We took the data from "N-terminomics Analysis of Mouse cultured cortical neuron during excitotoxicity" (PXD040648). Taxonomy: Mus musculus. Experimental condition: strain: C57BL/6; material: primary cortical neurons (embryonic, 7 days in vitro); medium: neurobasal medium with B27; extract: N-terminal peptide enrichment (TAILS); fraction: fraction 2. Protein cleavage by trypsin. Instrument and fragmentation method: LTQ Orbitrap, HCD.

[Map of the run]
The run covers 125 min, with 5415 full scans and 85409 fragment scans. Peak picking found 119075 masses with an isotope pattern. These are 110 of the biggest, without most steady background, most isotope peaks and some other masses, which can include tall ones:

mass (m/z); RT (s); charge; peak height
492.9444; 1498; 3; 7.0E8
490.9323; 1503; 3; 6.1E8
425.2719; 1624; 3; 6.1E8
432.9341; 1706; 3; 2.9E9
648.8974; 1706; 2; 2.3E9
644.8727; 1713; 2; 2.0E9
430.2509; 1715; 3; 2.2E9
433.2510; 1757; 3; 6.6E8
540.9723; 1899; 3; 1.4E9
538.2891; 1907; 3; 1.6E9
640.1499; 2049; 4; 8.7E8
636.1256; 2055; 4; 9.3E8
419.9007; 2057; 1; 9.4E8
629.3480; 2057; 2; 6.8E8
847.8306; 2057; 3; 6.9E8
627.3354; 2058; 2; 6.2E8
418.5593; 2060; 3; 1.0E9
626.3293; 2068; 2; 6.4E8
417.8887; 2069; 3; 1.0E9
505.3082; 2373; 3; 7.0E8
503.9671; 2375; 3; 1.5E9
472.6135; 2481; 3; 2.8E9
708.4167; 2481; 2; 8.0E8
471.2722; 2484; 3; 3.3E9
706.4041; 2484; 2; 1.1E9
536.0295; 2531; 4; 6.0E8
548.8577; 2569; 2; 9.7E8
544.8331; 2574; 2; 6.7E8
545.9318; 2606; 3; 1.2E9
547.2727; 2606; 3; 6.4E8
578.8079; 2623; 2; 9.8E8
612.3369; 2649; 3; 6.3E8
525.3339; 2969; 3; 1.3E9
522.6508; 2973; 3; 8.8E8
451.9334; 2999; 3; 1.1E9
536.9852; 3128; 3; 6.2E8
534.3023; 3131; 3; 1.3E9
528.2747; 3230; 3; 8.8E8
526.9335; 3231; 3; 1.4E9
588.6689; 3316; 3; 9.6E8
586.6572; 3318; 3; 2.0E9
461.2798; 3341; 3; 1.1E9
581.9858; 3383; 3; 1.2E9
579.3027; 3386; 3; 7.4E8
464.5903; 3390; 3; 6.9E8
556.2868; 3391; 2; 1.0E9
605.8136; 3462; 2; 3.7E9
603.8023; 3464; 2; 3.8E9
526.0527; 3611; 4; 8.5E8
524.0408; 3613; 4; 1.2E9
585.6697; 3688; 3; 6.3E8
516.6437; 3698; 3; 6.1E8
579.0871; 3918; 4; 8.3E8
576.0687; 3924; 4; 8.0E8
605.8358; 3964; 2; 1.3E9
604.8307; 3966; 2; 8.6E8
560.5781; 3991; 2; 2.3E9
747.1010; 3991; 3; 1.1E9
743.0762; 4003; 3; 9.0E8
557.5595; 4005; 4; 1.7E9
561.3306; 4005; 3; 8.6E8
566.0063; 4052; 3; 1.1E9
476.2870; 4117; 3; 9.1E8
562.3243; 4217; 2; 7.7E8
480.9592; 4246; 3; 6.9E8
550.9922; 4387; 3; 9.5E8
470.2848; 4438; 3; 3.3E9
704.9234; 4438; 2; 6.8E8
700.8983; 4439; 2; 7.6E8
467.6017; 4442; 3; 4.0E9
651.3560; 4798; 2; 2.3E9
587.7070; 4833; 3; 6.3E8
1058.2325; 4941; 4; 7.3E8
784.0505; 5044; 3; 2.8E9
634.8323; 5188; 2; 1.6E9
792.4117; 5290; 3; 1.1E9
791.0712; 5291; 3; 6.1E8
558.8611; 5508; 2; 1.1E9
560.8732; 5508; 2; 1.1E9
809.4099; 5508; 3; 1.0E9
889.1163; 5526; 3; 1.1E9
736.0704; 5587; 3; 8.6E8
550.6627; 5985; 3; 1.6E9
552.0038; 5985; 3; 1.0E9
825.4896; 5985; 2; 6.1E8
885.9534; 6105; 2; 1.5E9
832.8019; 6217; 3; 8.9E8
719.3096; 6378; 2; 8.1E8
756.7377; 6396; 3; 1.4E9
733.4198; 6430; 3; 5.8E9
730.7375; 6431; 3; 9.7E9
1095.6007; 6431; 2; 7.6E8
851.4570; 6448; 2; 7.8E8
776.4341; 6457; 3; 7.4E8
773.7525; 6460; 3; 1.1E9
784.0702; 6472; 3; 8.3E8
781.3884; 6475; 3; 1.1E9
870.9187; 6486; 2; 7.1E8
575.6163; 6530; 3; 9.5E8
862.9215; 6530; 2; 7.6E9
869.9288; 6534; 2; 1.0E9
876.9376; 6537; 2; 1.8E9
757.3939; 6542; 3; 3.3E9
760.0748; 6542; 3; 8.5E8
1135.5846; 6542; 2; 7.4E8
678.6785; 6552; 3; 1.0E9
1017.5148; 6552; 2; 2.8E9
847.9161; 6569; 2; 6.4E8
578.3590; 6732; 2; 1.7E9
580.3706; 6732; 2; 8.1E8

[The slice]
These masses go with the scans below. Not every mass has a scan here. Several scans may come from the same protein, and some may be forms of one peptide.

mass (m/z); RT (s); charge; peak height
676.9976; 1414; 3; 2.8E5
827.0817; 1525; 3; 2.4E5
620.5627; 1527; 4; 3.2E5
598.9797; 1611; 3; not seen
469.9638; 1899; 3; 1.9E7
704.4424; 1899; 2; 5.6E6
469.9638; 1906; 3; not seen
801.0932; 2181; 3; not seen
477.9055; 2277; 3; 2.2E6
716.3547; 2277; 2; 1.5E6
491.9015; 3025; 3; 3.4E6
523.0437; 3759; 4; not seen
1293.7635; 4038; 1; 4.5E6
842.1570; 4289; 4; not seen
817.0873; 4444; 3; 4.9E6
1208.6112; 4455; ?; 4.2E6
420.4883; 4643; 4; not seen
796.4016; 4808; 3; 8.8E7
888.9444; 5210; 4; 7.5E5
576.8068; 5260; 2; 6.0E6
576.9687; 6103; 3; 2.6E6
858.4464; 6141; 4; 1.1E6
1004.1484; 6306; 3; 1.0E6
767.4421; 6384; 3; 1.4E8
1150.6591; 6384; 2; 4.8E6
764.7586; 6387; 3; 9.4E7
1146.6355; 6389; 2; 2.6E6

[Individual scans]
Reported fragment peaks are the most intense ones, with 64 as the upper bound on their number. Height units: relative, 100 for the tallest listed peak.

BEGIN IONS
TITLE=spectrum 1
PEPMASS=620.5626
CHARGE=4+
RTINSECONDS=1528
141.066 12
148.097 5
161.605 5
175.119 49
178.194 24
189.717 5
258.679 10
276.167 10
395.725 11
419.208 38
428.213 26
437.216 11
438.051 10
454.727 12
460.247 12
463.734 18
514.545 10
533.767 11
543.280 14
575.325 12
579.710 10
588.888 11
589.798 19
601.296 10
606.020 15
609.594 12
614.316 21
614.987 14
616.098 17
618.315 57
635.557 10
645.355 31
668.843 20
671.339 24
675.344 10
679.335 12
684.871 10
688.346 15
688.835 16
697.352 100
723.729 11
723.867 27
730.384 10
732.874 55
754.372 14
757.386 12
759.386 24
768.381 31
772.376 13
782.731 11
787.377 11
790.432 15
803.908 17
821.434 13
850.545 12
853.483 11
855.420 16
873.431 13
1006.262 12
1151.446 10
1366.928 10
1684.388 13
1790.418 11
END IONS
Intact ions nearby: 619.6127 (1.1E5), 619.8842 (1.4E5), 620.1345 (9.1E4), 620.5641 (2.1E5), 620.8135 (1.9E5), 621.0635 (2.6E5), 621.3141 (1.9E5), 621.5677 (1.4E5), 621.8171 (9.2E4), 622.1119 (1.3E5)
Rank 1: GEK[Dimethyl]EAAGTTAAAGTGGTTEQPPRHR - 85%; alternatively none of these - 15%
Peak identities:
m/z 697.352: y13^2+
m/z 618.315: y11^2+
m/z 732.874: y14^2+
m/z 175.119: y1
m/z 768.381: y15^2+
m/z 645.355: y5-17
m/z 723.867: y14-18^2+
m/z 428.213: b9-18^2+
m/z 671.339: b7
m/z 759.386: y15-18^2+
m/z 614.316: b6
m/z 668.843: y12^2+
m/z 589.798: y10^2+
m/z 463.734: b10-18^2+
m/z 803.908: y16^2+
m/z 855.420: b9-18
m/z 688.835: y13-17^2+
m/z 688.346: y13-18^2+
m/z 790.432: y6
m/z 754.372: b8-18
m/z 543.280: b5
m/z 772.376: b8
m/z 873.431: b9
m/z 460.247: y7^2+
m/z 437.216: b9^2+
m/z 395.725: y6^2+

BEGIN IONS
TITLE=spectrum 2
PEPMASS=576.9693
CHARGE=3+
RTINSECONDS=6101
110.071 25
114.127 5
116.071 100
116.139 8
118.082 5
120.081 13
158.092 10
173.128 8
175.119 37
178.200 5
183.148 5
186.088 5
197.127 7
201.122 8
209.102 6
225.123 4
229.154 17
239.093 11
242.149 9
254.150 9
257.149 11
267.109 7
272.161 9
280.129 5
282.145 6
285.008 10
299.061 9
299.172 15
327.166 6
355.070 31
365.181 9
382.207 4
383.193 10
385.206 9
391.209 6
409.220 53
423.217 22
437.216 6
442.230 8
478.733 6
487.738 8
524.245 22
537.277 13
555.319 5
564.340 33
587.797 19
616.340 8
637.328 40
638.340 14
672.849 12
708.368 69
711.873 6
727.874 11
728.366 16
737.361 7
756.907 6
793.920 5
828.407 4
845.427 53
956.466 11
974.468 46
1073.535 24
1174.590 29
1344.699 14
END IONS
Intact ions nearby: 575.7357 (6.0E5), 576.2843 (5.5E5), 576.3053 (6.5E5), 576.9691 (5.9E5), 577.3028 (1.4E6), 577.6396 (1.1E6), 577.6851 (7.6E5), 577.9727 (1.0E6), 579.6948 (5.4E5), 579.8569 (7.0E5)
Rank 1: [Dimethyl]-DLQGLTVEHAIDSFR - 90%
Peak identities:
m/z 116.071: a1
m/z 708.368: y6
m/z 845.427: y7
m/z 409.220: y3
m/z 974.468: y8
m/z 637.328: y5
m/z 175.119: y1
m/z 1174.590: y10
m/z 110.071: imm H
m/z 1073.535: y9
m/z 524.245: y4
m/z 423.217: y7^2+
m/z 587.797: y10^2+
m/z 229.154: a2
m/z 728.366: y13-17^2+
m/z 299.172: LQG internal
m/z 1344.699: y12
m/z 537.277: y9^2+
m/z 120.081: imm F
m/z 672.849: y12^2+
m/z 257.149: b2
m/z 956.466: y8-18
m/z 727.874: y13-18^2+
m/z 158.092: y1-17
m/z 242.149: LQ internal
m/z 385.206: b3
m/z 272.161: GLT internal
m/z 254.150: GLT-18 internal
m/z 487.738: y8^2+
m/z 173.128: TV-28 internal
m/z 442.230: b4
m/z 201.122: TV internal
m/z 267.109: EH internal
m/z 391.209: y3-18
m/z 478.733: y8-18^2+
m/z 437.216: VEHA internal
m/z 209.102: HA internal
m/z 186.088: QG internal
m/z 555.319: b5
m/z 828.407: y7-17

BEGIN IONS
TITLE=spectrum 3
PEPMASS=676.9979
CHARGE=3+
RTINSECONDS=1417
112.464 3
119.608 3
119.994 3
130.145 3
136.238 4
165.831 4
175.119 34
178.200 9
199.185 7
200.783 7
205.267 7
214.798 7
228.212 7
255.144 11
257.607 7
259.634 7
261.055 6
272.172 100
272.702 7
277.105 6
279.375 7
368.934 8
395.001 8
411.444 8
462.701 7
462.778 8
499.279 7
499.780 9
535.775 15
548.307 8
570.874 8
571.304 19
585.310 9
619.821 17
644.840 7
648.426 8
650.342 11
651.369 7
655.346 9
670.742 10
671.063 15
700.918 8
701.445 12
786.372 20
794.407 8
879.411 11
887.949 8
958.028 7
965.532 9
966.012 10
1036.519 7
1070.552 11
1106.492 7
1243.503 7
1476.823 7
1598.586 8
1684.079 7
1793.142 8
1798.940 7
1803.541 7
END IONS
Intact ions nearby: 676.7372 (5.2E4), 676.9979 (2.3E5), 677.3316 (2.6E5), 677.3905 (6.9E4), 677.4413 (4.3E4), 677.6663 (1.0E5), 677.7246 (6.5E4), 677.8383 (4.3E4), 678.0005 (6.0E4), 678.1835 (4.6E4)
Rank 1: GSC[Carbamidomethyl]HSK[Dimethyl]K[Dimethyl]ATGVSAEDADPR - 35%; alternatively none of these - 65%
Peak identities:
m/z 272.172: y2
m/z 175.119: y1
m/z 786.372: b15^2+
m/z 619.821: b12-18^2+
m/z 535.775: b10^2+
m/z 879.411: b17^2+
m/z 255.144: y2-17
m/z 585.310: b11^2+

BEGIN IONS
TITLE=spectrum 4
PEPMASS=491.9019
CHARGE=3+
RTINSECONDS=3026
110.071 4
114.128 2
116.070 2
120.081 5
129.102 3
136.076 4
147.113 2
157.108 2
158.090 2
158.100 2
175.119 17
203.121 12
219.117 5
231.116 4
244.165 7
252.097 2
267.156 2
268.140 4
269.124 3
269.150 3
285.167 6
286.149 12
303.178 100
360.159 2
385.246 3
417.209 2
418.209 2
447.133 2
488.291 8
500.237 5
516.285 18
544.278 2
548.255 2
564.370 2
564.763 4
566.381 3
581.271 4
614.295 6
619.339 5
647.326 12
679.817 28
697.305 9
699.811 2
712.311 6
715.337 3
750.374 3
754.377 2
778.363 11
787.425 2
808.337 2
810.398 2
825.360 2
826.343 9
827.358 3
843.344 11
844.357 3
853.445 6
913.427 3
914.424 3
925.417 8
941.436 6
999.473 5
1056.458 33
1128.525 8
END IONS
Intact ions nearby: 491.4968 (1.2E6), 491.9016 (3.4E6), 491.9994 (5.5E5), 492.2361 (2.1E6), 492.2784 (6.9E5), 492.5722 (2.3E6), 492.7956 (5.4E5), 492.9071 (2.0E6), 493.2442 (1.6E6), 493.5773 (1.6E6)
Rank 1: [Dimethyl]-SMVEK[Dimethyl]MMYDQR - 90%
Peak identities:
m/z 303.178: y2
m/z 679.817: y10^2+
m/z 516.285: MVEK[Dimethyl] internal
m/z 175.119: y1
m/z 203.121: MV-28 internal
m/z 286.149: y2-17
m/z 843.344: y6
m/z 1128.525: y8
m/z 614.295: y9^2+
m/z 285.167: y2-18
m/z 712.311: y5
m/z 500.237: y7^2+
m/z 219.117: a2
m/z 999.473: y7
m/z 564.763: y8^2+
m/z 136.076: imm Y
m/z 231.116: MV internal
m/z 581.271: y4
m/z 385.246: VEK[Dimethyl] internal
m/z 116.070: b1
m/z 157.108: y1-18
m/z 418.209: y3
m/z 360.159: MVE internal
m/z 548.255: EK[Dimethyl]MM internal
m/z 158.090: y1-17

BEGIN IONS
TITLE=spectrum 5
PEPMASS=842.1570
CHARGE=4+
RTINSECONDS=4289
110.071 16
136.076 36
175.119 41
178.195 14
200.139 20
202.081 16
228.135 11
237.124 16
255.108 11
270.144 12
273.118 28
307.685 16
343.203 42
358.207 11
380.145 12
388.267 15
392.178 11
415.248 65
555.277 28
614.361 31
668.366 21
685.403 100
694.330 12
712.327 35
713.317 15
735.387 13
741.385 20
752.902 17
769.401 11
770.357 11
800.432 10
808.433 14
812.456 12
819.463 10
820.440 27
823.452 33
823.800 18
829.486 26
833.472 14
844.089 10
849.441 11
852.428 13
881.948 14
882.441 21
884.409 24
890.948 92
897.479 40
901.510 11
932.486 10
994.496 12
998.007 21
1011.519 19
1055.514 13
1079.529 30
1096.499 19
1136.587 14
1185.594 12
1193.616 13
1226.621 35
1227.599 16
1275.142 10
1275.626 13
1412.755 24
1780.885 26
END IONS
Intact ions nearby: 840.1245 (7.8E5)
Rank 1: ASNLENSTYDLYTIPK[Dimethyl]DADSQNPDAPEGK[Dimethyl]R - 35%; alternatively none of these - 65%
Peak identities:
m/z 685.403: y6
m/z 890.948: y16^2+
m/z 343.203: y6^2+
m/z 175.119: y1
m/z 897.479: y8
m/z 136.076: imm Y
m/z 1226.621: y11
m/z 614.361: y5
m/z 1079.529: y19^2+
m/z 555.277: PK[Dimethyl]DAD internal
m/z 273.118: b3
m/z 1780.885: y16
m/z 882.441: y16-17^2+
m/z 998.007: y18^2+
m/z 668.366: y6-17
m/z 200.139: NL-28 internal
m/z 1011.519: y9
m/z 307.685: y5^2+
m/z 202.081: SN internal
m/z 388.267: y3
m/z 881.948: y16-18^2+
m/z 1193.616: y21^2+
m/z 380.145: TYD internal
m/z 994.496: y9-17
m/z 255.108: b3-18
m/z 228.135: NL internal
m/z 1275.142: y22^2+
m/z 800.432: y7

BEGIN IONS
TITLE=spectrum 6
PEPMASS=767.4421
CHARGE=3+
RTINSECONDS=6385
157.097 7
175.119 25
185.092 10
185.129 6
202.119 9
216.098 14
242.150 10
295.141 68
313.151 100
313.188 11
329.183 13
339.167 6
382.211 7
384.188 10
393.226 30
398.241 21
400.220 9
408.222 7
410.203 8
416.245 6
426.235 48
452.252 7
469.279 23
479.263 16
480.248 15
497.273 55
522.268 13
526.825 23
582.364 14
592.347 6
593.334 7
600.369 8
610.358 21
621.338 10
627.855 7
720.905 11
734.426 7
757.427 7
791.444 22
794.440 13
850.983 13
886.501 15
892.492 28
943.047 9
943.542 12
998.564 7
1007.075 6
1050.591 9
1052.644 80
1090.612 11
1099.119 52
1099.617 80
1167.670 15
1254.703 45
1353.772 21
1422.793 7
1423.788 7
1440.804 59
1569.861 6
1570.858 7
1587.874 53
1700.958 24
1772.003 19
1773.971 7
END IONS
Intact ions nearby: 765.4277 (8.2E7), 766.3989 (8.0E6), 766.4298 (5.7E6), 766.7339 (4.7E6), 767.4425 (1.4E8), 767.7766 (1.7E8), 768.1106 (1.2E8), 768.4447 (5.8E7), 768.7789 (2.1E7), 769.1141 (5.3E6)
Rank 1: [Dimethyl:2H(4)]-APSQLALFSVSDK[Dimethyl:2H(4)]TGLVEFAR - 90%
Peak identities:
m/z 313.151: PSQ internal
m/z 1052.644: y9
m/z 1099.617: y20^2+ isotope
m/z 295.141: PSQ-18 internal
m/z 1440.804: y13
m/z 497.273: PSQLA internal
m/z 1587.874: y14
m/z 1099.119: y20^2+
m/z 426.235: PSQL internal
m/z 1254.703: y11
m/z 393.226: y3
m/z 892.492: y8
m/z 175.119: y1
m/z 1700.958: y15
m/z 526.825: y9^2+
m/z 791.444: y7
m/z 1353.772: y12
m/z 610.358: PSQLAL internal
m/z 1772.003: y16
m/z 886.501: y16^2+
m/z 1167.670: y10
m/z 216.098: SQ internal
m/z 522.268: y4
m/z 850.983: y15^2+
m/z 794.440: y14^2+
m/z 329.183: SQL internal
m/z 943.542: y17^2+ isotope
m/z 313.188: QLA internal
m/z 1090.612: y20-17^2+
m/z 720.905: y13^2+
m/z 621.338: y5
m/z 185.092: PS internal
m/z 242.150: QL internal
m/z 1050.591: y19^2+
m/z 400.220: SQLA internal
m/z 943.047: y17^2+
m/z 600.369: b6
m/z 1423.788: y13-17
m/z 1570.858: y14-17
m/z 157.097: PS-28 internal
m/z 627.855: y11^2+
m/z 998.564: y18-17^2+
m/z 734.426: y6
m/z 1422.793: y13-18
m/z 1007.075: y18^2+
m/z 1569.861: y14-18
m/z 416.245: b4
m/z 185.129: LA internal

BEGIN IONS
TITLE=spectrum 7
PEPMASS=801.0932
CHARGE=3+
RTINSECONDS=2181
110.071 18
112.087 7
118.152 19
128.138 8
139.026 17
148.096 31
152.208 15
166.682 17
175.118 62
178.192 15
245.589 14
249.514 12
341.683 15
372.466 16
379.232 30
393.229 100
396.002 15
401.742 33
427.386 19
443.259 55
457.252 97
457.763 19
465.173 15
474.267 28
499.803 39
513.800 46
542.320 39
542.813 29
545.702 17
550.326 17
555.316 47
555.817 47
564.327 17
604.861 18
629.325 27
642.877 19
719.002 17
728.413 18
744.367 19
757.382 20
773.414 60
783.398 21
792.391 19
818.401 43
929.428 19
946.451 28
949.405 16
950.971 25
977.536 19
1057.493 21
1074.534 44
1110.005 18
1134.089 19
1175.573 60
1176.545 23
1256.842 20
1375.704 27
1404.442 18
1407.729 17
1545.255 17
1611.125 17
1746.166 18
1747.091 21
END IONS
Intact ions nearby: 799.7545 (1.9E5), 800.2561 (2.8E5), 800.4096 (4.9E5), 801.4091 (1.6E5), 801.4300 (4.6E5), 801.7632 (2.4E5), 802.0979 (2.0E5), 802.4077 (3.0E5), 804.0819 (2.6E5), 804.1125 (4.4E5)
Rank 1: [Dimethyl]-KNADTAK[Dimethyl]QLTVTQQSQEEVAR - 75%; alternatively K[Dimethyl]NADTAK[Dimethyl]QLTVTQQSQEEVAR - 10%
Peak identities (best match):
m/z 393.229: b7^2+
m/z 457.252: b8^2+
m/z 175.118: y1
m/z 1175.573: y10
m/z 555.817: b10-17^2+
m/z 555.316: b10-18^2+
m/z 513.800: b9^2+
m/z 1074.534: y9
m/z 818.401: y7
m/z 474.267: y4
m/z 946.451: y8
m/z 629.325: b6
m/z 1375.704: y12
m/z 1057.493: y9-17
m/z 929.428: y8-17
m/z 604.861: b11-18^2+
m/z 728.413: b13^2+
m/z 564.327: b10^2+
m/z 112.087: imm R-17

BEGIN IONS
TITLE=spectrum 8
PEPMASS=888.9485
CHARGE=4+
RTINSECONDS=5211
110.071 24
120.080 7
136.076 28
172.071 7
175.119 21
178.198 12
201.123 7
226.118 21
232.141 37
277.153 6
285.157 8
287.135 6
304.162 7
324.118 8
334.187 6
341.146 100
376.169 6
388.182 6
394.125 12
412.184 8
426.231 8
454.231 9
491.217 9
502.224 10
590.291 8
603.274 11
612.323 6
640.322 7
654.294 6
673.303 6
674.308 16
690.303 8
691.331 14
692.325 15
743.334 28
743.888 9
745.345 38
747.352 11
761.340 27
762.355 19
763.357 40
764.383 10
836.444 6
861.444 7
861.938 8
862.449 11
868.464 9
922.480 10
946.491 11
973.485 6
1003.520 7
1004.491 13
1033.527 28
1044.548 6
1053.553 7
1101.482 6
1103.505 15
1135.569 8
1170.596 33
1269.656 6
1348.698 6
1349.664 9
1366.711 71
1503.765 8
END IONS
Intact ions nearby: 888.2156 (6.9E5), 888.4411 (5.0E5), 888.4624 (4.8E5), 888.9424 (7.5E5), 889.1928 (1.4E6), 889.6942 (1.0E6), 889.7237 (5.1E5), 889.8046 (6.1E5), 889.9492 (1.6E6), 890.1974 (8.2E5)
Rank 1: [Dimethyl]-SNGTNTSAPQDIYAVNGIAFHPVHGTLATVGSDGR - 90%
Peak identities:
m/z 341.146: PQD internal
m/z 1366.711: y14
m/z 745.345: y8-17
m/z 232.141: y2
m/z 1170.596: y12
m/z 136.076: imm Y
m/z 1033.527: y11
m/z 743.334: b8-18
m/z 761.340: b8
m/z 110.071: imm H
m/z 226.118: PQ internal
m/z 175.119: y1
m/z 674.308: y7-17
m/z 691.331: y7
m/z 946.491: y19^2+
m/z 603.274: b6
m/z 502.224: b5
m/z 454.231: PQDI internal
m/z 491.217: y5
m/z 1349.664: y14-17
m/z 412.184: APQD internal
m/z 590.291: y6
m/z 861.938: y17^2+ isotope
m/z 285.157: AVN internal
m/z 1503.765: y15
m/z 690.303: b7
m/z 201.123: TV internal
m/z 120.080: imm F
m/z 172.071: NG internal
m/z 1003.520: y20^2+
m/z 861.444: y17^2+
m/z 1269.656: y13
m/z 388.182: b4
m/z 1348.698: y14-18
m/z 612.323: y18^3+
m/z 1101.482: b11
m/z 277.153: IY internal
m/z 1044.548: y21-17^2+
m/z 287.135: b3
m/z 334.187: HPV internal

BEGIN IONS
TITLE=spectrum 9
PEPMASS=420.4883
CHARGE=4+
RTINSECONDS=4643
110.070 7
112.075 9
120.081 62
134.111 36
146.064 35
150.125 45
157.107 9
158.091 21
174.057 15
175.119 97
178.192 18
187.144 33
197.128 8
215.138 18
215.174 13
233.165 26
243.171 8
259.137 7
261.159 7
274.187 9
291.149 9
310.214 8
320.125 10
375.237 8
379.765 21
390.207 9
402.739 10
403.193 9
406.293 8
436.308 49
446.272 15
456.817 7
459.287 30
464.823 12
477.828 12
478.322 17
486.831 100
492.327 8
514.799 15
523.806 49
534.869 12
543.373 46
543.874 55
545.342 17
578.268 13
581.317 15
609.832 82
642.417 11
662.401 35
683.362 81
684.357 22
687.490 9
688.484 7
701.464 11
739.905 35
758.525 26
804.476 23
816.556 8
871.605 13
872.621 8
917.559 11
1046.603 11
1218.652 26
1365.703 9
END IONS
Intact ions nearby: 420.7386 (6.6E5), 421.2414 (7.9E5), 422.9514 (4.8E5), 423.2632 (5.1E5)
Rank 1: VTIFGDR[Dimethyl]RPVYDGK[Dimethyl] - 20%; alternatively VTIFGDRR[Dimethyl]PVYDGK[Dimethyl] - 20%; alternatively none of these - 60%
Peak identities (best match):
m/z 609.832: y10^2+
m/z 683.362: y11^2+
m/z 120.081: imm F
m/z 523.806: y8^2+
m/z 739.905: y12^2+
m/z 1218.652: y10
m/z 215.138: y2-17
m/z 514.799: y8-18^2+
m/z 581.317: y9^2+
m/z 1046.603: y8

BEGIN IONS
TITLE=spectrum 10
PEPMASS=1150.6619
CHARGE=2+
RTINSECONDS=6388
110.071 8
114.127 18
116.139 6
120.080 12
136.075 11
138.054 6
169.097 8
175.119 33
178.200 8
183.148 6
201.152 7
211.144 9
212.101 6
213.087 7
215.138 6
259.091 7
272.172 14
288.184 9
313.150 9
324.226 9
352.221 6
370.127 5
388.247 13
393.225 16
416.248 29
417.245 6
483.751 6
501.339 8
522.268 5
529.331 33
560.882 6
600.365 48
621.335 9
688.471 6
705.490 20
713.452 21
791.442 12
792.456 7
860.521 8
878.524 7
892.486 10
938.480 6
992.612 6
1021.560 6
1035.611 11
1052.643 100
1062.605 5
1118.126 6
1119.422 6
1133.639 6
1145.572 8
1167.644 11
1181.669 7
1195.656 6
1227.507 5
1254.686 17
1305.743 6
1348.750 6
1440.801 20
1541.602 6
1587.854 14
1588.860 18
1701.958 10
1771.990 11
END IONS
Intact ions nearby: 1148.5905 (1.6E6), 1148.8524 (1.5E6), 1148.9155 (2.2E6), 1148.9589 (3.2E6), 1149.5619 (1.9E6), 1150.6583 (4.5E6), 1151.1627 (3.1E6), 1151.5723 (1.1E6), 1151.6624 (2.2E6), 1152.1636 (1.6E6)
Same neutral mass as scan 6, at another charge and at about the same time. The peaks in common include that scan's y5, y7, y8, y9, y11, y13, y14 and y16.
Rank 1: [Dimethyl:2H(4)]-APSQLALFSVSDK[Dimethyl:2H(4)]TGLVEFAR - 90%
Peak identities:
m/z 1052.643: y9
m/z 600.365: b6
m/z 175.119: y1
m/z 529.331: b5
m/z 416.248: b4
m/z 713.452: b7
m/z 1440.801: y13
m/z 1588.860: y14 isotope
m/z 1254.686: y11
m/z 393.225: y3
m/z 1587.854: y14
m/z 388.247: a4
m/z 791.442: y7
m/z 120.080: imm F
m/z 1771.990: y16
m/z 1035.611: y9-17
m/z 892.486: y8
m/z 313.150: PSQ internal
m/z 288.184: b3
m/z 621.335: y5
m/z 860.521: b8
m/z 201.152: b2
m/z 1133.639: b11
m/z 522.268: y4

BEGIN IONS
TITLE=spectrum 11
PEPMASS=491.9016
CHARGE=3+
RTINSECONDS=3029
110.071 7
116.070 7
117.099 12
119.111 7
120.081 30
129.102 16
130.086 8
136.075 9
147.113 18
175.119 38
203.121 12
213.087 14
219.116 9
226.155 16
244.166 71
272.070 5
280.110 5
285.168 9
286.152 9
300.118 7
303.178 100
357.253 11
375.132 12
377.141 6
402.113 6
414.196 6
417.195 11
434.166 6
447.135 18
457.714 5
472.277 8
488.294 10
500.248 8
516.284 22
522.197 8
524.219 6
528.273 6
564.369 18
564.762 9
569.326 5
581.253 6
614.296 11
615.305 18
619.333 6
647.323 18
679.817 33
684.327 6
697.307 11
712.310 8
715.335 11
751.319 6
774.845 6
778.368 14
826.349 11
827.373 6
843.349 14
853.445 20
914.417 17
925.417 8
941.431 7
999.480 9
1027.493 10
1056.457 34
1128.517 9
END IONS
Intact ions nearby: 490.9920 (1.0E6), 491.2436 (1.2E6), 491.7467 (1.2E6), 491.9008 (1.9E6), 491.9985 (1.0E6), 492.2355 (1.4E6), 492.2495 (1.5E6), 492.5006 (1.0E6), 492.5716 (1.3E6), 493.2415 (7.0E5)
Same precursor as scan 4 and at about the same time. Shared peaks include that scan's y2, y5, y6, y7, y8, y8^2+, y9^2+ and y10^2+.
Rank 1: [Dimethyl]-SMVEK[Dimethyl]MMYDQR - 90%
Peak identities:
m/z 303.178: y2
m/z 175.119: y1
m/z 679.817: y10^2+
m/z 516.284: MVEK[Dimethyl] internal
m/z 843.349: y6
m/z 614.296: y9^2+
m/z 285.168: y2-18
m/z 286.152: y2-17
m/z 999.480: y7
m/z 136.075: imm Y
m/z 219.116: a2
m/z 564.762: y8^2+
m/z 1128.517: y8
m/z 712.310: y5
m/z 116.070: b1

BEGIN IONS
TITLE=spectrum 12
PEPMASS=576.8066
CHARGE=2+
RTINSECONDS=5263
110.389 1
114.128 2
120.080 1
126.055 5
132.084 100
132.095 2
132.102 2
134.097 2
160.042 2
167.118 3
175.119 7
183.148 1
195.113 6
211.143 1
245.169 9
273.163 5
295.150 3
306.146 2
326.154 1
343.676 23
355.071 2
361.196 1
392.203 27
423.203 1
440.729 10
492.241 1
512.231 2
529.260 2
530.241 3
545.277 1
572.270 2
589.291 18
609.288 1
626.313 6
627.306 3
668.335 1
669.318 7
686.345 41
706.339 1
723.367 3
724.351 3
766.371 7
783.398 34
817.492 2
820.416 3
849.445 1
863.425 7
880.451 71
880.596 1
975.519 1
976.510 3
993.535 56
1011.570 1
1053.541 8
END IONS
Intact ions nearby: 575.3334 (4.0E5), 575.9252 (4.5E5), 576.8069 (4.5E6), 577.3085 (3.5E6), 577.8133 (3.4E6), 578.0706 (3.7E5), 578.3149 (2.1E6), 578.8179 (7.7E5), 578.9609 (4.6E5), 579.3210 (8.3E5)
Rank 1: [Dimethyl]-MLPPPPMWR - 90%
Peak identities:
m/z 132.084: a1
m/z 880.451: y7
m/z 993.535: y8
m/z 686.345: y5
m/z 783.398: y6
m/z 392.203: y6^2+
m/z 343.676: y5^2+
m/z 589.291: y4
m/z 440.729: y7^2+
m/z 245.169: a2
m/z 863.425: y7-17
m/z 669.318: y5-17
m/z 175.119: y1
m/z 766.371: y6-17
m/z 195.113: PP internal
m/z 273.163: b2
m/z 167.118: PP-28 internal
m/z 295.150: y4^2+
m/z 976.510: y8-17
m/z 572.270: y4-17
m/z 512.231: PPMW internal
m/z 706.339: PPPPMW internal
m/z 361.196: y2
m/z 609.288: PPPMW internal
m/z 492.241: y3
m/z 211.143: LP internal
m/z 326.154: PPM internal
m/z 423.203: PPPM internal
m/z 183.148: LP-28 internal

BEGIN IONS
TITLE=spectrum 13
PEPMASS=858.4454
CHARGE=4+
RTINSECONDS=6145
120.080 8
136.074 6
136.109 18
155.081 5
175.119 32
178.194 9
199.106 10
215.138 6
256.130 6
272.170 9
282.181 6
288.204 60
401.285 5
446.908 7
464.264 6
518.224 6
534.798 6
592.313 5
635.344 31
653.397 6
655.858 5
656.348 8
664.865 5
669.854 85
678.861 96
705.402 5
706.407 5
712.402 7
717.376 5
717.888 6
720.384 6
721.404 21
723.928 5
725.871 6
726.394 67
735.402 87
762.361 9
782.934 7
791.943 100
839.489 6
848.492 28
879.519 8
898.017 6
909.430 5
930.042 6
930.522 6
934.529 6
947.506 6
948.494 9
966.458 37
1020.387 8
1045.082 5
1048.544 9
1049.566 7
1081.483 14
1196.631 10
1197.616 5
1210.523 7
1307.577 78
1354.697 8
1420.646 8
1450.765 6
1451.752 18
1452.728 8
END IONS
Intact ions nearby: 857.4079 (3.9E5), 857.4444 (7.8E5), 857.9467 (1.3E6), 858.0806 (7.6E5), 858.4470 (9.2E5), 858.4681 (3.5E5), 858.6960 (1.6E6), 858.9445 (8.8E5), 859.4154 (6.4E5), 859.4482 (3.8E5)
Rank 1: [Dimethyl]-KPQK[Dimethyl]DQSLSSNSILLVSELPEDGFTEEDIR - 65%; alternatively K[Dimethyl]PQK[Dimethyl]DQSLSSNSILLVSELPEDGFTEEDIR - 25%; alternatively none of these - 10%
Peak identities (best match):
m/z 791.943: b14^2+
m/z 678.861: b12^2+
m/z 735.402: b13^2+
m/z 669.854: b12-18^2+
m/z 1307.577: y11
m/z 726.394: b13-18^2+
m/z 288.204: y2
m/z 966.458: y8
m/z 175.119: y1
m/z 635.344: b11^2+
m/z 848.492: b15^2+
m/z 1081.483: y9
m/z 762.361: y6
m/z 120.080: imm F
m/z 1420.646: y12
m/z 1210.523: y10
m/z 782.934: b14-18^2+
m/z 898.017: b16^2+
m/z 653.397: b5
m/z 839.489: b15-18^2+
m/z 909.430: y7

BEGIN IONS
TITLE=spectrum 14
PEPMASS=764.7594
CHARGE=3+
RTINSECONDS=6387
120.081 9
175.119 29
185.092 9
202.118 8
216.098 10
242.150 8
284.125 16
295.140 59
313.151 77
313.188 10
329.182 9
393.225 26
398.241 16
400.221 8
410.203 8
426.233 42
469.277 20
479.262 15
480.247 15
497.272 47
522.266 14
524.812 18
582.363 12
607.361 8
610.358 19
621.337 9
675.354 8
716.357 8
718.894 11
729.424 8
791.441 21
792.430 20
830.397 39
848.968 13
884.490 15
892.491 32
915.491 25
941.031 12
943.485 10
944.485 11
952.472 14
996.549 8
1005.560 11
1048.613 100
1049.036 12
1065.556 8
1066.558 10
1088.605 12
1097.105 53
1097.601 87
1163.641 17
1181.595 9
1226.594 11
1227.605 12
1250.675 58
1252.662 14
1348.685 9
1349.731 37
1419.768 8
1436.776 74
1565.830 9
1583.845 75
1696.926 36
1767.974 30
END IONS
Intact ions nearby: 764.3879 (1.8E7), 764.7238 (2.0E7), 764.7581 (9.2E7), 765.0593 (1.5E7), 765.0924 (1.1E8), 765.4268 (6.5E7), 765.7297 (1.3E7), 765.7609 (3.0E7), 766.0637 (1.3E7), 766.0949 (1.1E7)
Relative to scan 6, this peptide measures about 8.05 Da lighter. Shared peaks include that scan's y1, y3, y4, y5, y7 and y8.
Rank 1: [Dimethyl]-APSQLALFSVSDK[Dimethyl]TGLVEFAR - 90%
Peak identities:
m/z 1048.613: y9
m/z 1097.601: y20^2+ isotope
m/z 313.151: PSQ internal
m/z 1583.845: y14
m/z 1436.776: y13
m/z 295.140: PSQ-18 internal
m/z 1250.675: y11
m/z 1097.105: y20^2+
m/z 497.272: PSQLA internal
m/z 426.233: PSQL internal
m/z 1349.731: y12
m/z 1696.926: y15
m/z 892.491: y8
m/z 1767.974: y16
m/z 175.119: y1
m/z 393.225: y3
m/z 791.441: y7
m/z 792.430: y14^2+
m/z 610.358: PSQLAL internal
m/z 524.812: y9^2+
m/z 1163.641: y10
m/z 884.490: y16^2+
m/z 522.266: y4
m/z 848.968: y15^2+
m/z 941.031: y17^2+
m/z 718.894: y13^2+
m/z 216.098: SQ internal
m/z 313.188: QLA internal
m/z 329.182: SQL internal
m/z 185.092: PS internal
m/z 120.081: imm F
m/z 621.337: y5
m/z 1565.830: y14-18
m/z 400.221: SQLA internal
m/z 996.549: y18-17^2+
m/z 242.150: QL internal

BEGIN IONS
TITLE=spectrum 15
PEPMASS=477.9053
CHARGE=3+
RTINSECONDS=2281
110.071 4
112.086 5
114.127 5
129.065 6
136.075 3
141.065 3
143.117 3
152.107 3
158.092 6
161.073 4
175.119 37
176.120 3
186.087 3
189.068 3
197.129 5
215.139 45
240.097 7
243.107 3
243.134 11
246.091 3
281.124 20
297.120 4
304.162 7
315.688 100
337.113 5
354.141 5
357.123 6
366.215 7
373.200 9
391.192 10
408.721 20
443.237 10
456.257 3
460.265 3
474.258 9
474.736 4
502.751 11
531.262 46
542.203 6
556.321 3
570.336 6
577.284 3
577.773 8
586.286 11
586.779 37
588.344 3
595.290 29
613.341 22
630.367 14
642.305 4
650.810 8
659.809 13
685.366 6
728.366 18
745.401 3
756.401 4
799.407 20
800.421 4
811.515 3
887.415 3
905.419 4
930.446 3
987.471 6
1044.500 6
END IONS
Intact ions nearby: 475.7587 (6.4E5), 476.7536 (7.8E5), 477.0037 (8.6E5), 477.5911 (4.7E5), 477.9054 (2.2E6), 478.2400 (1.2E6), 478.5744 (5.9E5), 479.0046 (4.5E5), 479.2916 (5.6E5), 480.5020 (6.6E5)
Rank 1: LEQGGMADGLRER - 99%
Peak identities:
m/z 315.688: y5^2+
m/z 531.262: y10^2+
m/z 215.139: a2
m/z 586.779: y11-17^2+
m/z 175.119: y1
m/z 595.290: y11^2+
m/z 613.341: y5-17
m/z 799.407: y7-17
m/z 408.721: y7^2+
m/z 728.366: y6-17
m/z 630.367: y5
m/z 659.809: y12^2+
m/z 586.286: y11-18^2+
m/z 243.134: b2
m/z 502.751: y9^2+
m/z 443.237: y3-17
m/z 373.200: y6^2+
m/z 650.810: y12-18^2+
m/z 304.162: y2
m/z 1044.500: y10-17
m/z 158.092: y1-17
m/z 987.471: y9-17
m/z 112.086: imm R-17
m/z 161.073: GM-28 internal
m/z 246.091: GGM internal
m/z 243.107: QGG internal
m/z 456.257: GLRE internal
m/z 186.087: QG internal
m/z 930.446: y8-17
m/z 745.401: y6
m/z 460.265: y3
m/z 189.068: GM internal
m/z 556.321: y4-17
m/z 176.120: y1 isotope

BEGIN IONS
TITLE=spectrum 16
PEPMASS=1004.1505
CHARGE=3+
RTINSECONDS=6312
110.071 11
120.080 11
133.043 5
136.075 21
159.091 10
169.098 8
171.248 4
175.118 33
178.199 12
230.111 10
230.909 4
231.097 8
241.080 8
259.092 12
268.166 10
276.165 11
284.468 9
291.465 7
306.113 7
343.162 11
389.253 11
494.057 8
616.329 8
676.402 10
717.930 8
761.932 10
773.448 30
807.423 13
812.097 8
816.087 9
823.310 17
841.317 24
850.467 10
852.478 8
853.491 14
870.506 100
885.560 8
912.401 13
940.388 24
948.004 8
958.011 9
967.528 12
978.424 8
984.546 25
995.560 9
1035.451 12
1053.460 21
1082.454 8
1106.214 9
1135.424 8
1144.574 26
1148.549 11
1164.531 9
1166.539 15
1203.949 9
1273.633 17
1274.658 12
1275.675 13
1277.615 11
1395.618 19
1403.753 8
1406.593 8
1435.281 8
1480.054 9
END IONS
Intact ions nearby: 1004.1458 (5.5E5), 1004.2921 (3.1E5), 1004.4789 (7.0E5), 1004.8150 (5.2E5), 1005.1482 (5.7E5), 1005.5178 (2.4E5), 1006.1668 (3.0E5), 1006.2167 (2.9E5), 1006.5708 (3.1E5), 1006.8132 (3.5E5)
Rank 1: EEMQDAHVILNDITQEC[Carbamidomethyl]NPPSSLITR - 99%
Peak identities:
m/z 870.506: y8
m/z 175.118: y1
m/z 773.448: y7
m/z 1144.574: y10
m/z 984.546: y9
m/z 841.317: b7
m/z 940.388: b8
m/z 1053.460: b9
m/z 1395.618: b12
m/z 823.310: b7-18
m/z 1273.633: y11
m/z 1166.539: b10
m/z 853.491: y8-17
m/z 967.528: y9-17
m/z 1035.451: b9-18
m/z 259.092: b2
m/z 389.253: y3
m/z 1148.549: b10-18
m/z 343.162: LND internal
m/z 110.071: imm H
m/z 276.165: y2
m/z 676.402: y6
m/z 230.111: TQ internal
m/z 241.080: b2-18
m/z 231.097: a2
m/z 852.478: y8-18
m/z 133.043: imm C(cam)

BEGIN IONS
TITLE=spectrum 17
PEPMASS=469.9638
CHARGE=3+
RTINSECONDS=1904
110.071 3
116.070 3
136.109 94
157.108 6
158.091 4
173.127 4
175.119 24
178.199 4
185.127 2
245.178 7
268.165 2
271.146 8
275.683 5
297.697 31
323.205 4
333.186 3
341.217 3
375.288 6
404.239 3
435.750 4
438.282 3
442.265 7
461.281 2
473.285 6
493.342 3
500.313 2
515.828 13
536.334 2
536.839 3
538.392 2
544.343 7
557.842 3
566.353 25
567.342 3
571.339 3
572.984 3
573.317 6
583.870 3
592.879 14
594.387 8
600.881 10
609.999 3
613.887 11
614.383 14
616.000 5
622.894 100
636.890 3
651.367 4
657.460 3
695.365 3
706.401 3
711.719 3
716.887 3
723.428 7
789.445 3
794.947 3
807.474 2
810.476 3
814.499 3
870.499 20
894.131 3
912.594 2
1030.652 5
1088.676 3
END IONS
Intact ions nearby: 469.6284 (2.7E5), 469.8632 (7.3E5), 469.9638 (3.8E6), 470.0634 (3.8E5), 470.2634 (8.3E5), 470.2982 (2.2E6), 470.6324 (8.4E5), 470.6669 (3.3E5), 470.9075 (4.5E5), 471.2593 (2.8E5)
Rank 1: [Dimethyl:2H(4)]-MLTK[Dimethyl:2H(4)]FETK[Dimethyl:2H(4)]SAR - 90%
Peak identities:
m/z 622.894: y10^2+
m/z 136.109: a1
m/z 297.697: y5^2+
m/z 566.353: y9^2+
m/z 175.119: y1
m/z 870.499: y7
m/z 614.383: y10-17^2+
m/z 515.828: y8^2+
m/z 613.887: y10-18^2+
m/z 594.387: y5
m/z 723.428: y6
m/z 375.288: LTK[Dimethyl:2H(4)] internal
m/z 157.108: y1-18
m/z 1030.652: y8
m/z 435.750: y7^2+
m/z 158.091: y1-17
m/z 493.342: y4
m/z 557.842: y9-17^2+
m/z 814.499: b6
m/z 333.186: y3
m/z 706.401: y6-17
m/z 538.392: b4

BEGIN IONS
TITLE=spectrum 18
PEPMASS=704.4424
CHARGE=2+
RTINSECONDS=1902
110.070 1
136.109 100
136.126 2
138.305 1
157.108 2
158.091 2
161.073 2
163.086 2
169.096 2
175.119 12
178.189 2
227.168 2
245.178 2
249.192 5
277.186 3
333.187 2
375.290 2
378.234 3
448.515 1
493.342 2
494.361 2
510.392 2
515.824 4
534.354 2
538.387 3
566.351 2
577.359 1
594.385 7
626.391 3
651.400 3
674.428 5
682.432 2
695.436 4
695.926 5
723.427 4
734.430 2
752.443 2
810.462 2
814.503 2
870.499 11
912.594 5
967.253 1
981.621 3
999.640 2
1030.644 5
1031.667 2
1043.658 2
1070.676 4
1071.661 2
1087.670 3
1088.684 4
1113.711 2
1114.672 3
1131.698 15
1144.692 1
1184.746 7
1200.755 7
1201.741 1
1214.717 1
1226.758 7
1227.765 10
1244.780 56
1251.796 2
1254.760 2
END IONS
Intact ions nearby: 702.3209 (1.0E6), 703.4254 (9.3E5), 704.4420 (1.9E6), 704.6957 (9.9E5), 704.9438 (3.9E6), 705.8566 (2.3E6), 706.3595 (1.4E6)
Same neutral mass as scan 17, at another charge and at about the same time. Recurring here: that scan's y3, y4, y5, y6, y7, y8, y8^2+ and y9^2+.
Rank 1: [Dimethyl:2H(4)]-MLTK[Dimethyl:2H(4)]FETK[Dimethyl:2H(4)]SAR - 90%
Peak identities:
m/z 136.109: a1
m/z 1244.780: y10
m/z 1131.698: y9
m/z 175.119: y1
m/z 870.499: y7
m/z 1227.765: y10-17
m/z 594.385: y5
m/z 1226.758: y10-18
m/z 249.192: a2
m/z 1030.644: y8
m/z 695.926: precursor-17^2+
m/z 723.427: y6
m/z 695.436: precursor-18^2+
m/z 515.824: y8^2+
m/z 378.234: b3
m/z 538.387: b4
m/z 1114.672: y9-17
m/z 277.186: b2
m/z 510.392: a4
m/z 493.342: y4
m/z 566.351: y9^2+
m/z 333.187: y3
m/z 375.290: LTK[Dimethyl:2H(4)] internal
m/z 157.108: y1-18
m/z 158.091: y1-17
m/z 814.503: b6
m/z 577.359: y5-17

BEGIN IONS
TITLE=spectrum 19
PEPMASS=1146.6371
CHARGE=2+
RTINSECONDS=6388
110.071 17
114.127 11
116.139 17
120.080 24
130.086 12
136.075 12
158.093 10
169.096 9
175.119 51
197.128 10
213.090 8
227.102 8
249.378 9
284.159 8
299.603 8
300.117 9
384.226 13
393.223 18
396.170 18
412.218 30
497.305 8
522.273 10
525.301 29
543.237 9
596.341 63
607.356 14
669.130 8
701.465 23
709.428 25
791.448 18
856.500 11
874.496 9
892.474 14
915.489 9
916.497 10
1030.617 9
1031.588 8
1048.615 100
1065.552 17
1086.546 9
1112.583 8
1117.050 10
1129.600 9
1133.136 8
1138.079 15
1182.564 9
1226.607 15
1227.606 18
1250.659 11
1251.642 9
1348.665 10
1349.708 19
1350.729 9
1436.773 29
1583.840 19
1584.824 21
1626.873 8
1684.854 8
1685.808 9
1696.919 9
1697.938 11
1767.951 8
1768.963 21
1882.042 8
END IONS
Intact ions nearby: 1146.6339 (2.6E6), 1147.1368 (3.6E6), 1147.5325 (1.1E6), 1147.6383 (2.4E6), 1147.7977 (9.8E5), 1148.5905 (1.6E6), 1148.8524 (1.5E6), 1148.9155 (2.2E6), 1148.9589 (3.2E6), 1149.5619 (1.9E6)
Same neutral mass as scan 14, at another charge and at about the same time. The peaks in common include scan 14's y7, y8, y9, y11, y13, y14, y15 and y16.
Rank 1: [Dimethyl]-APSQLALFSVSDK[Dimethyl]TGLVEFAR - 90%
Peak identities:
m/z 1048.615: y9
m/z 596.341: b6
m/z 175.119: y1
m/z 412.218: b4
m/z 1436.773: y13
m/z 525.301: b5
m/z 709.428: b7
m/z 120.080: imm F
m/z 1583.840: y14
m/z 393.223: y3
m/z 791.448: y7
m/z 1227.606: b12-17
m/z 892.474: y8
m/z 384.226: a4
m/z 1250.659: y11
m/z 856.500: b8
m/z 197.128: b2
m/z 522.273: y4
m/z 158.093: y1-17
m/z 1030.617: y9-18
m/z 1696.919: y15
m/z 1767.951: y16
m/z 1031.588: y9-17
m/z 1882.042: b18-18
m/z 497.305: a5
m/z 284.159: b3
m/z 1112.583: b11-17

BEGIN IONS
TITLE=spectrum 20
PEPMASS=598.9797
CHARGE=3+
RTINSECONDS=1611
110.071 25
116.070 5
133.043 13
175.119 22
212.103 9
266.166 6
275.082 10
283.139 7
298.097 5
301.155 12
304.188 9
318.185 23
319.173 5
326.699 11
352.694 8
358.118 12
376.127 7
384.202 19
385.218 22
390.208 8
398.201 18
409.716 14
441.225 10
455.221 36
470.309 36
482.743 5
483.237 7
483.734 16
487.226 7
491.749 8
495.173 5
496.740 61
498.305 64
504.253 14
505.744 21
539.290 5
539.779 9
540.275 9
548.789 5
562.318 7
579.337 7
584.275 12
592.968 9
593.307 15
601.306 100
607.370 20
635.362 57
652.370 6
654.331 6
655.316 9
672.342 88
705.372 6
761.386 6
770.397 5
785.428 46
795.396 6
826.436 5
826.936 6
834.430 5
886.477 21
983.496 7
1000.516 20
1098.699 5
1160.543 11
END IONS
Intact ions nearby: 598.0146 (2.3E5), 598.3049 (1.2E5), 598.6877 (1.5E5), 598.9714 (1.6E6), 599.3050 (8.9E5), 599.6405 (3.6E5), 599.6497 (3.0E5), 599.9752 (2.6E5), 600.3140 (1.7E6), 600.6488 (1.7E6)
Rank 1: [Dimethyl]-KNNIHC[Carbamidomethyl]NTIAPNAGSR - 85%; alternatively none of these - 15%
Peak identities:
m/z 601.306: y6
m/z 672.342: y7
m/z 498.305: b4
m/z 496.740: b8-18^2+
m/z 635.362: b5
m/z 785.428: y8
m/z 455.221: b7^2+
m/z 470.309: a4
m/z 110.071: imm H
m/z 318.185: b5^2+
m/z 175.119: y1
m/z 385.218: b3
m/z 886.477: y9
m/z 505.744: b8^2+
m/z 1000.516: y10
m/z 607.370: a5
m/z 398.201: b6^2+
m/z 593.307: precursor-18^3+ isotope
m/z 504.253: y5
m/z 133.043: imm C(cam)
m/z 301.155: y6^2+
m/z 358.118: C[Carbamidomethyl]NT-18 internal
m/z 584.275: y6-17
m/z 1160.543: y11
m/z 275.082: C[Carbamidomethyl]N internal
m/z 212.103: PN internal
m/z 655.316: y7-17
m/z 592.968: precursor-18^3+
m/z 390.208: y4
m/z 283.139: APN internal
m/z 983.496: y10-17
m/z 487.226: y5-17
m/z 376.127: C[Carbamidomethyl]NT internal
m/z 654.331: y7-18
m/z 795.396: b6
m/z 298.097: HC[Carbamidomethyl] internal
m/z 319.173: y3

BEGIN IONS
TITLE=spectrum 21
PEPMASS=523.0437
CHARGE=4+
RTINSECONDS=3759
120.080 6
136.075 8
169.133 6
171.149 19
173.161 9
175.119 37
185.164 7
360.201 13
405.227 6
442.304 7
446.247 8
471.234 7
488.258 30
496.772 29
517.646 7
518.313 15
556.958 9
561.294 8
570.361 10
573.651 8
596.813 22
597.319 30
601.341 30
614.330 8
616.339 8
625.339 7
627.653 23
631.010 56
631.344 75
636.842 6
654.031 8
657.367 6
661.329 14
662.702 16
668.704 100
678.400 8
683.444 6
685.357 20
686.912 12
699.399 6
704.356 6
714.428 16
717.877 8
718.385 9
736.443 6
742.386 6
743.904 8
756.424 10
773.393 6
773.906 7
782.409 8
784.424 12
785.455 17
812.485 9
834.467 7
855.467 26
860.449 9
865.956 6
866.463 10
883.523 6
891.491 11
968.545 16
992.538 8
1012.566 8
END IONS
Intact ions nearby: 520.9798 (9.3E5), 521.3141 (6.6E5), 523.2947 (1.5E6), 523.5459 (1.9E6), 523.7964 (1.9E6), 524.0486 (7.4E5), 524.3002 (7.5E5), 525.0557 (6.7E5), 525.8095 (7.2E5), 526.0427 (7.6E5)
Rank 1: [Dimethyl]-GLTAK[Dimethyl]QLEAETGC[Carbamidomethyl]K[Dimethyl]IMVR - 90%
Peak identities:
m/z 668.704: y17^3+
m/z 631.344: y16^3+ isotope
m/z 631.010: y16^3+
m/z 175.119: y1
m/z 488.258: y8-17^2+
m/z 597.319: y10^2+ isotope
m/z 496.772: y8^2+
m/z 596.813: y10^2+
m/z 171.149: a2
m/z 518.313: y4
m/z 661.329: y11^2+
m/z 891.491: y7
m/z 718.385: y12^2+ isotope
m/z 561.294: y9^2+
m/z 573.651: y14^3+
m/z 717.877: y12^2+
m/z 992.538: y8
m/z 446.247: y7^2+
m/z 834.467: y6
m/z 442.304: LTAK[Dimethyl] internal
m/z 405.227: y3
m/z 773.393: y13-17^2+

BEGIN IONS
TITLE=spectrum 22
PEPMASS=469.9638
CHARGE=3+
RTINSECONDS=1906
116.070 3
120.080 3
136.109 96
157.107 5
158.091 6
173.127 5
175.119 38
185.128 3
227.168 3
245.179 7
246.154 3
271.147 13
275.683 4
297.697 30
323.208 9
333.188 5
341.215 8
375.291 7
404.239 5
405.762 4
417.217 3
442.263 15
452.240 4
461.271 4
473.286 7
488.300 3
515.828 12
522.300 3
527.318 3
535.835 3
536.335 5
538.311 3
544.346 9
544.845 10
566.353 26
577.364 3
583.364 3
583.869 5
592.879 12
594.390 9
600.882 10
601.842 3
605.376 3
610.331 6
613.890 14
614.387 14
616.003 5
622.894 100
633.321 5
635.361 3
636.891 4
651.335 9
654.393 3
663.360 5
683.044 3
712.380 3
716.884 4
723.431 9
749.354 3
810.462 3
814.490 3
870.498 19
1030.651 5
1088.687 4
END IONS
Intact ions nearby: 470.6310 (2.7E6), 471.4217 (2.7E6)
Same precursor as scan 17 and at about the same time. The peaks in common include scan 17's y5, y5^2+, y6, y7, y8, y8^2+, y9^2+ and y10^2+.
Rank 1: [Dimethyl:2H(4)]-MLTK[Dimethyl:2H(4)]FETK[Dimethyl:2H(4)]SAR - 90%
Peak identities:
m/z 622.894: y10^2+
m/z 136.109: a1
m/z 175.119: y1
m/z 297.697: y5^2+
m/z 566.353: y9^2+
m/z 870.498: y7
m/z 614.387: y10-17^2+
m/z 613.890: y10-18^2+
m/z 515.828: y8^2+
m/z 594.390: y5
m/z 723.431: y6
m/z 375.291: LTK[Dimethyl:2H(4)] internal
m/z 158.091: y1-17
m/z 333.188: y3
m/z 1030.651: y8
m/z 157.107: y1-18
m/z 577.364: y5-17
m/z 120.080: imm F
m/z 246.154: y2

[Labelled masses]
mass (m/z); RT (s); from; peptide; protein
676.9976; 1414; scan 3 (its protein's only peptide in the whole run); GSC[Carbamidomethyl]HSK[Dimethyl]K[Dimethyl]ATGVSAEDADPR (only a guess); Oxr1, if the peptide is right (rests on one peptide)
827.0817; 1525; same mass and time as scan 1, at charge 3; GEK[Dimethyl]EAAGTTAAAGTGGTTEQPPRHR; Sart1
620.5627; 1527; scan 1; GEK[Dimethyl]EAAGTTAAAGTGGTTEQPPRHR; Sart1
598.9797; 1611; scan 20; [Dimethyl]-KNNIHC[Carbamidomethyl]NTIAPNAGSR; Hsd17b4
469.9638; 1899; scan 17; [Dimethyl:2H(4)]-MLTK[Dimethyl:2H(4)]FETK[Dimethyl:2H(4)]SAR; Copa
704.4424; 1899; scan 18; [Dimethyl:2H(4)]-MLTK[Dimethyl:2H(4)]FETK[Dimethyl:2H(4)]SAR; Copa
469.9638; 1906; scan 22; [Dimethyl:2H(4)]-MLTK[Dimethyl:2H(4)]FETK[Dimethyl:2H(4)]SAR; Copa
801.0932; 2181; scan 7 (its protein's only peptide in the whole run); [Dimethyl]-KNADTAK[Dimethyl]QLTVTQQSQEEVAR (site uncertain); Hip1r (rests on one peptide)
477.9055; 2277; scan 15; LEQGGMADGLRER; Sart1
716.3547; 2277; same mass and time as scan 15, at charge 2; LEQGGMADGLRER; Sart1
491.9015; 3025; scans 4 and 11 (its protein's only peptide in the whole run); [Dimethyl]-SMVEK[Dimethyl]MMYDQR; Nudc (rests on one peptide)
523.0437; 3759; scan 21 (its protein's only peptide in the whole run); [Dimethyl]-GLTAK[Dimethyl]QLEAETGC[Carbamidomethyl]K[Dimethyl]IMVR; Qki (rests on one peptide)
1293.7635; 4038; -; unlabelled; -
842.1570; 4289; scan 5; ASNLENSTYDLYTIPK[Dimethyl]DADSQNPDAPEGK[Dimethyl]R (only a guess); Copa, if the peptide is right
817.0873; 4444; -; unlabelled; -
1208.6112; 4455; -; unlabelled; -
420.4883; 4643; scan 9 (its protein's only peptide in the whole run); VTIFGDR[Dimethyl]RPVYDGK[Dimethyl] (only a guess); Ago3, if the peptide is right (rests on one peptide)
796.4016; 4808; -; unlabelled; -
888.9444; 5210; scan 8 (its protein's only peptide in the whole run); [Dimethyl]-SNGTNTSAPQDIYAVNGIAFHPVHGTLATVGSDGR; Rae1 (rests on one peptide)
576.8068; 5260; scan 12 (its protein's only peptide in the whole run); [Dimethyl]-MLPPPPMWR; Rnps1 (rests on one peptide)
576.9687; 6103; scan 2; [Dimethyl]-DLQGLTVEHAIDSFR; Sart1
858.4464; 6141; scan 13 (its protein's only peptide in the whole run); [Dimethyl]-KPQK[Dimethyl]DQSLSSNSILLVSELPEDGFTEEDIR (site uncertain); Znf638 (rests on one peptide)
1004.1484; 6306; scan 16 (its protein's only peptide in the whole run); EEMQDAHVILNDITQEC[Carbamidomethyl]NPPSSLITR; Ilkap (rests on one peptide)
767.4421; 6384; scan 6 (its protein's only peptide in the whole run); [Dimethyl:2H(4)]-APSQLALFSVSDK[Dimethyl:2H(4)]TGLVEFAR; Atic (rests on one peptide)
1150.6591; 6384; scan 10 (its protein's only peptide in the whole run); [Dimethyl:2H(4)]-APSQLALFSVSDK[Dimethyl:2H(4)]TGLVEFAR; Atic (rests on one peptide)
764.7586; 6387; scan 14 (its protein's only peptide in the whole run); [Dimethyl]-APSQLALFSVSDK[Dimethyl]TGLVEFAR; Atic (rests on one peptide)
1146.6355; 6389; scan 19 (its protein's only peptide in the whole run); [Dimethyl]-APSQLALFSVSDK[Dimethyl]TGLVEFAR; Atic (rests on one peptide)

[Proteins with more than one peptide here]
- Scans 1, 2 and 15: 3 peptides of U4/U6.U5 tri-snRNP-associated protein 1 (Sart1, Q9Z315). These scans cover residues 9-33, 253-267 and 351-363 of its 806 residues.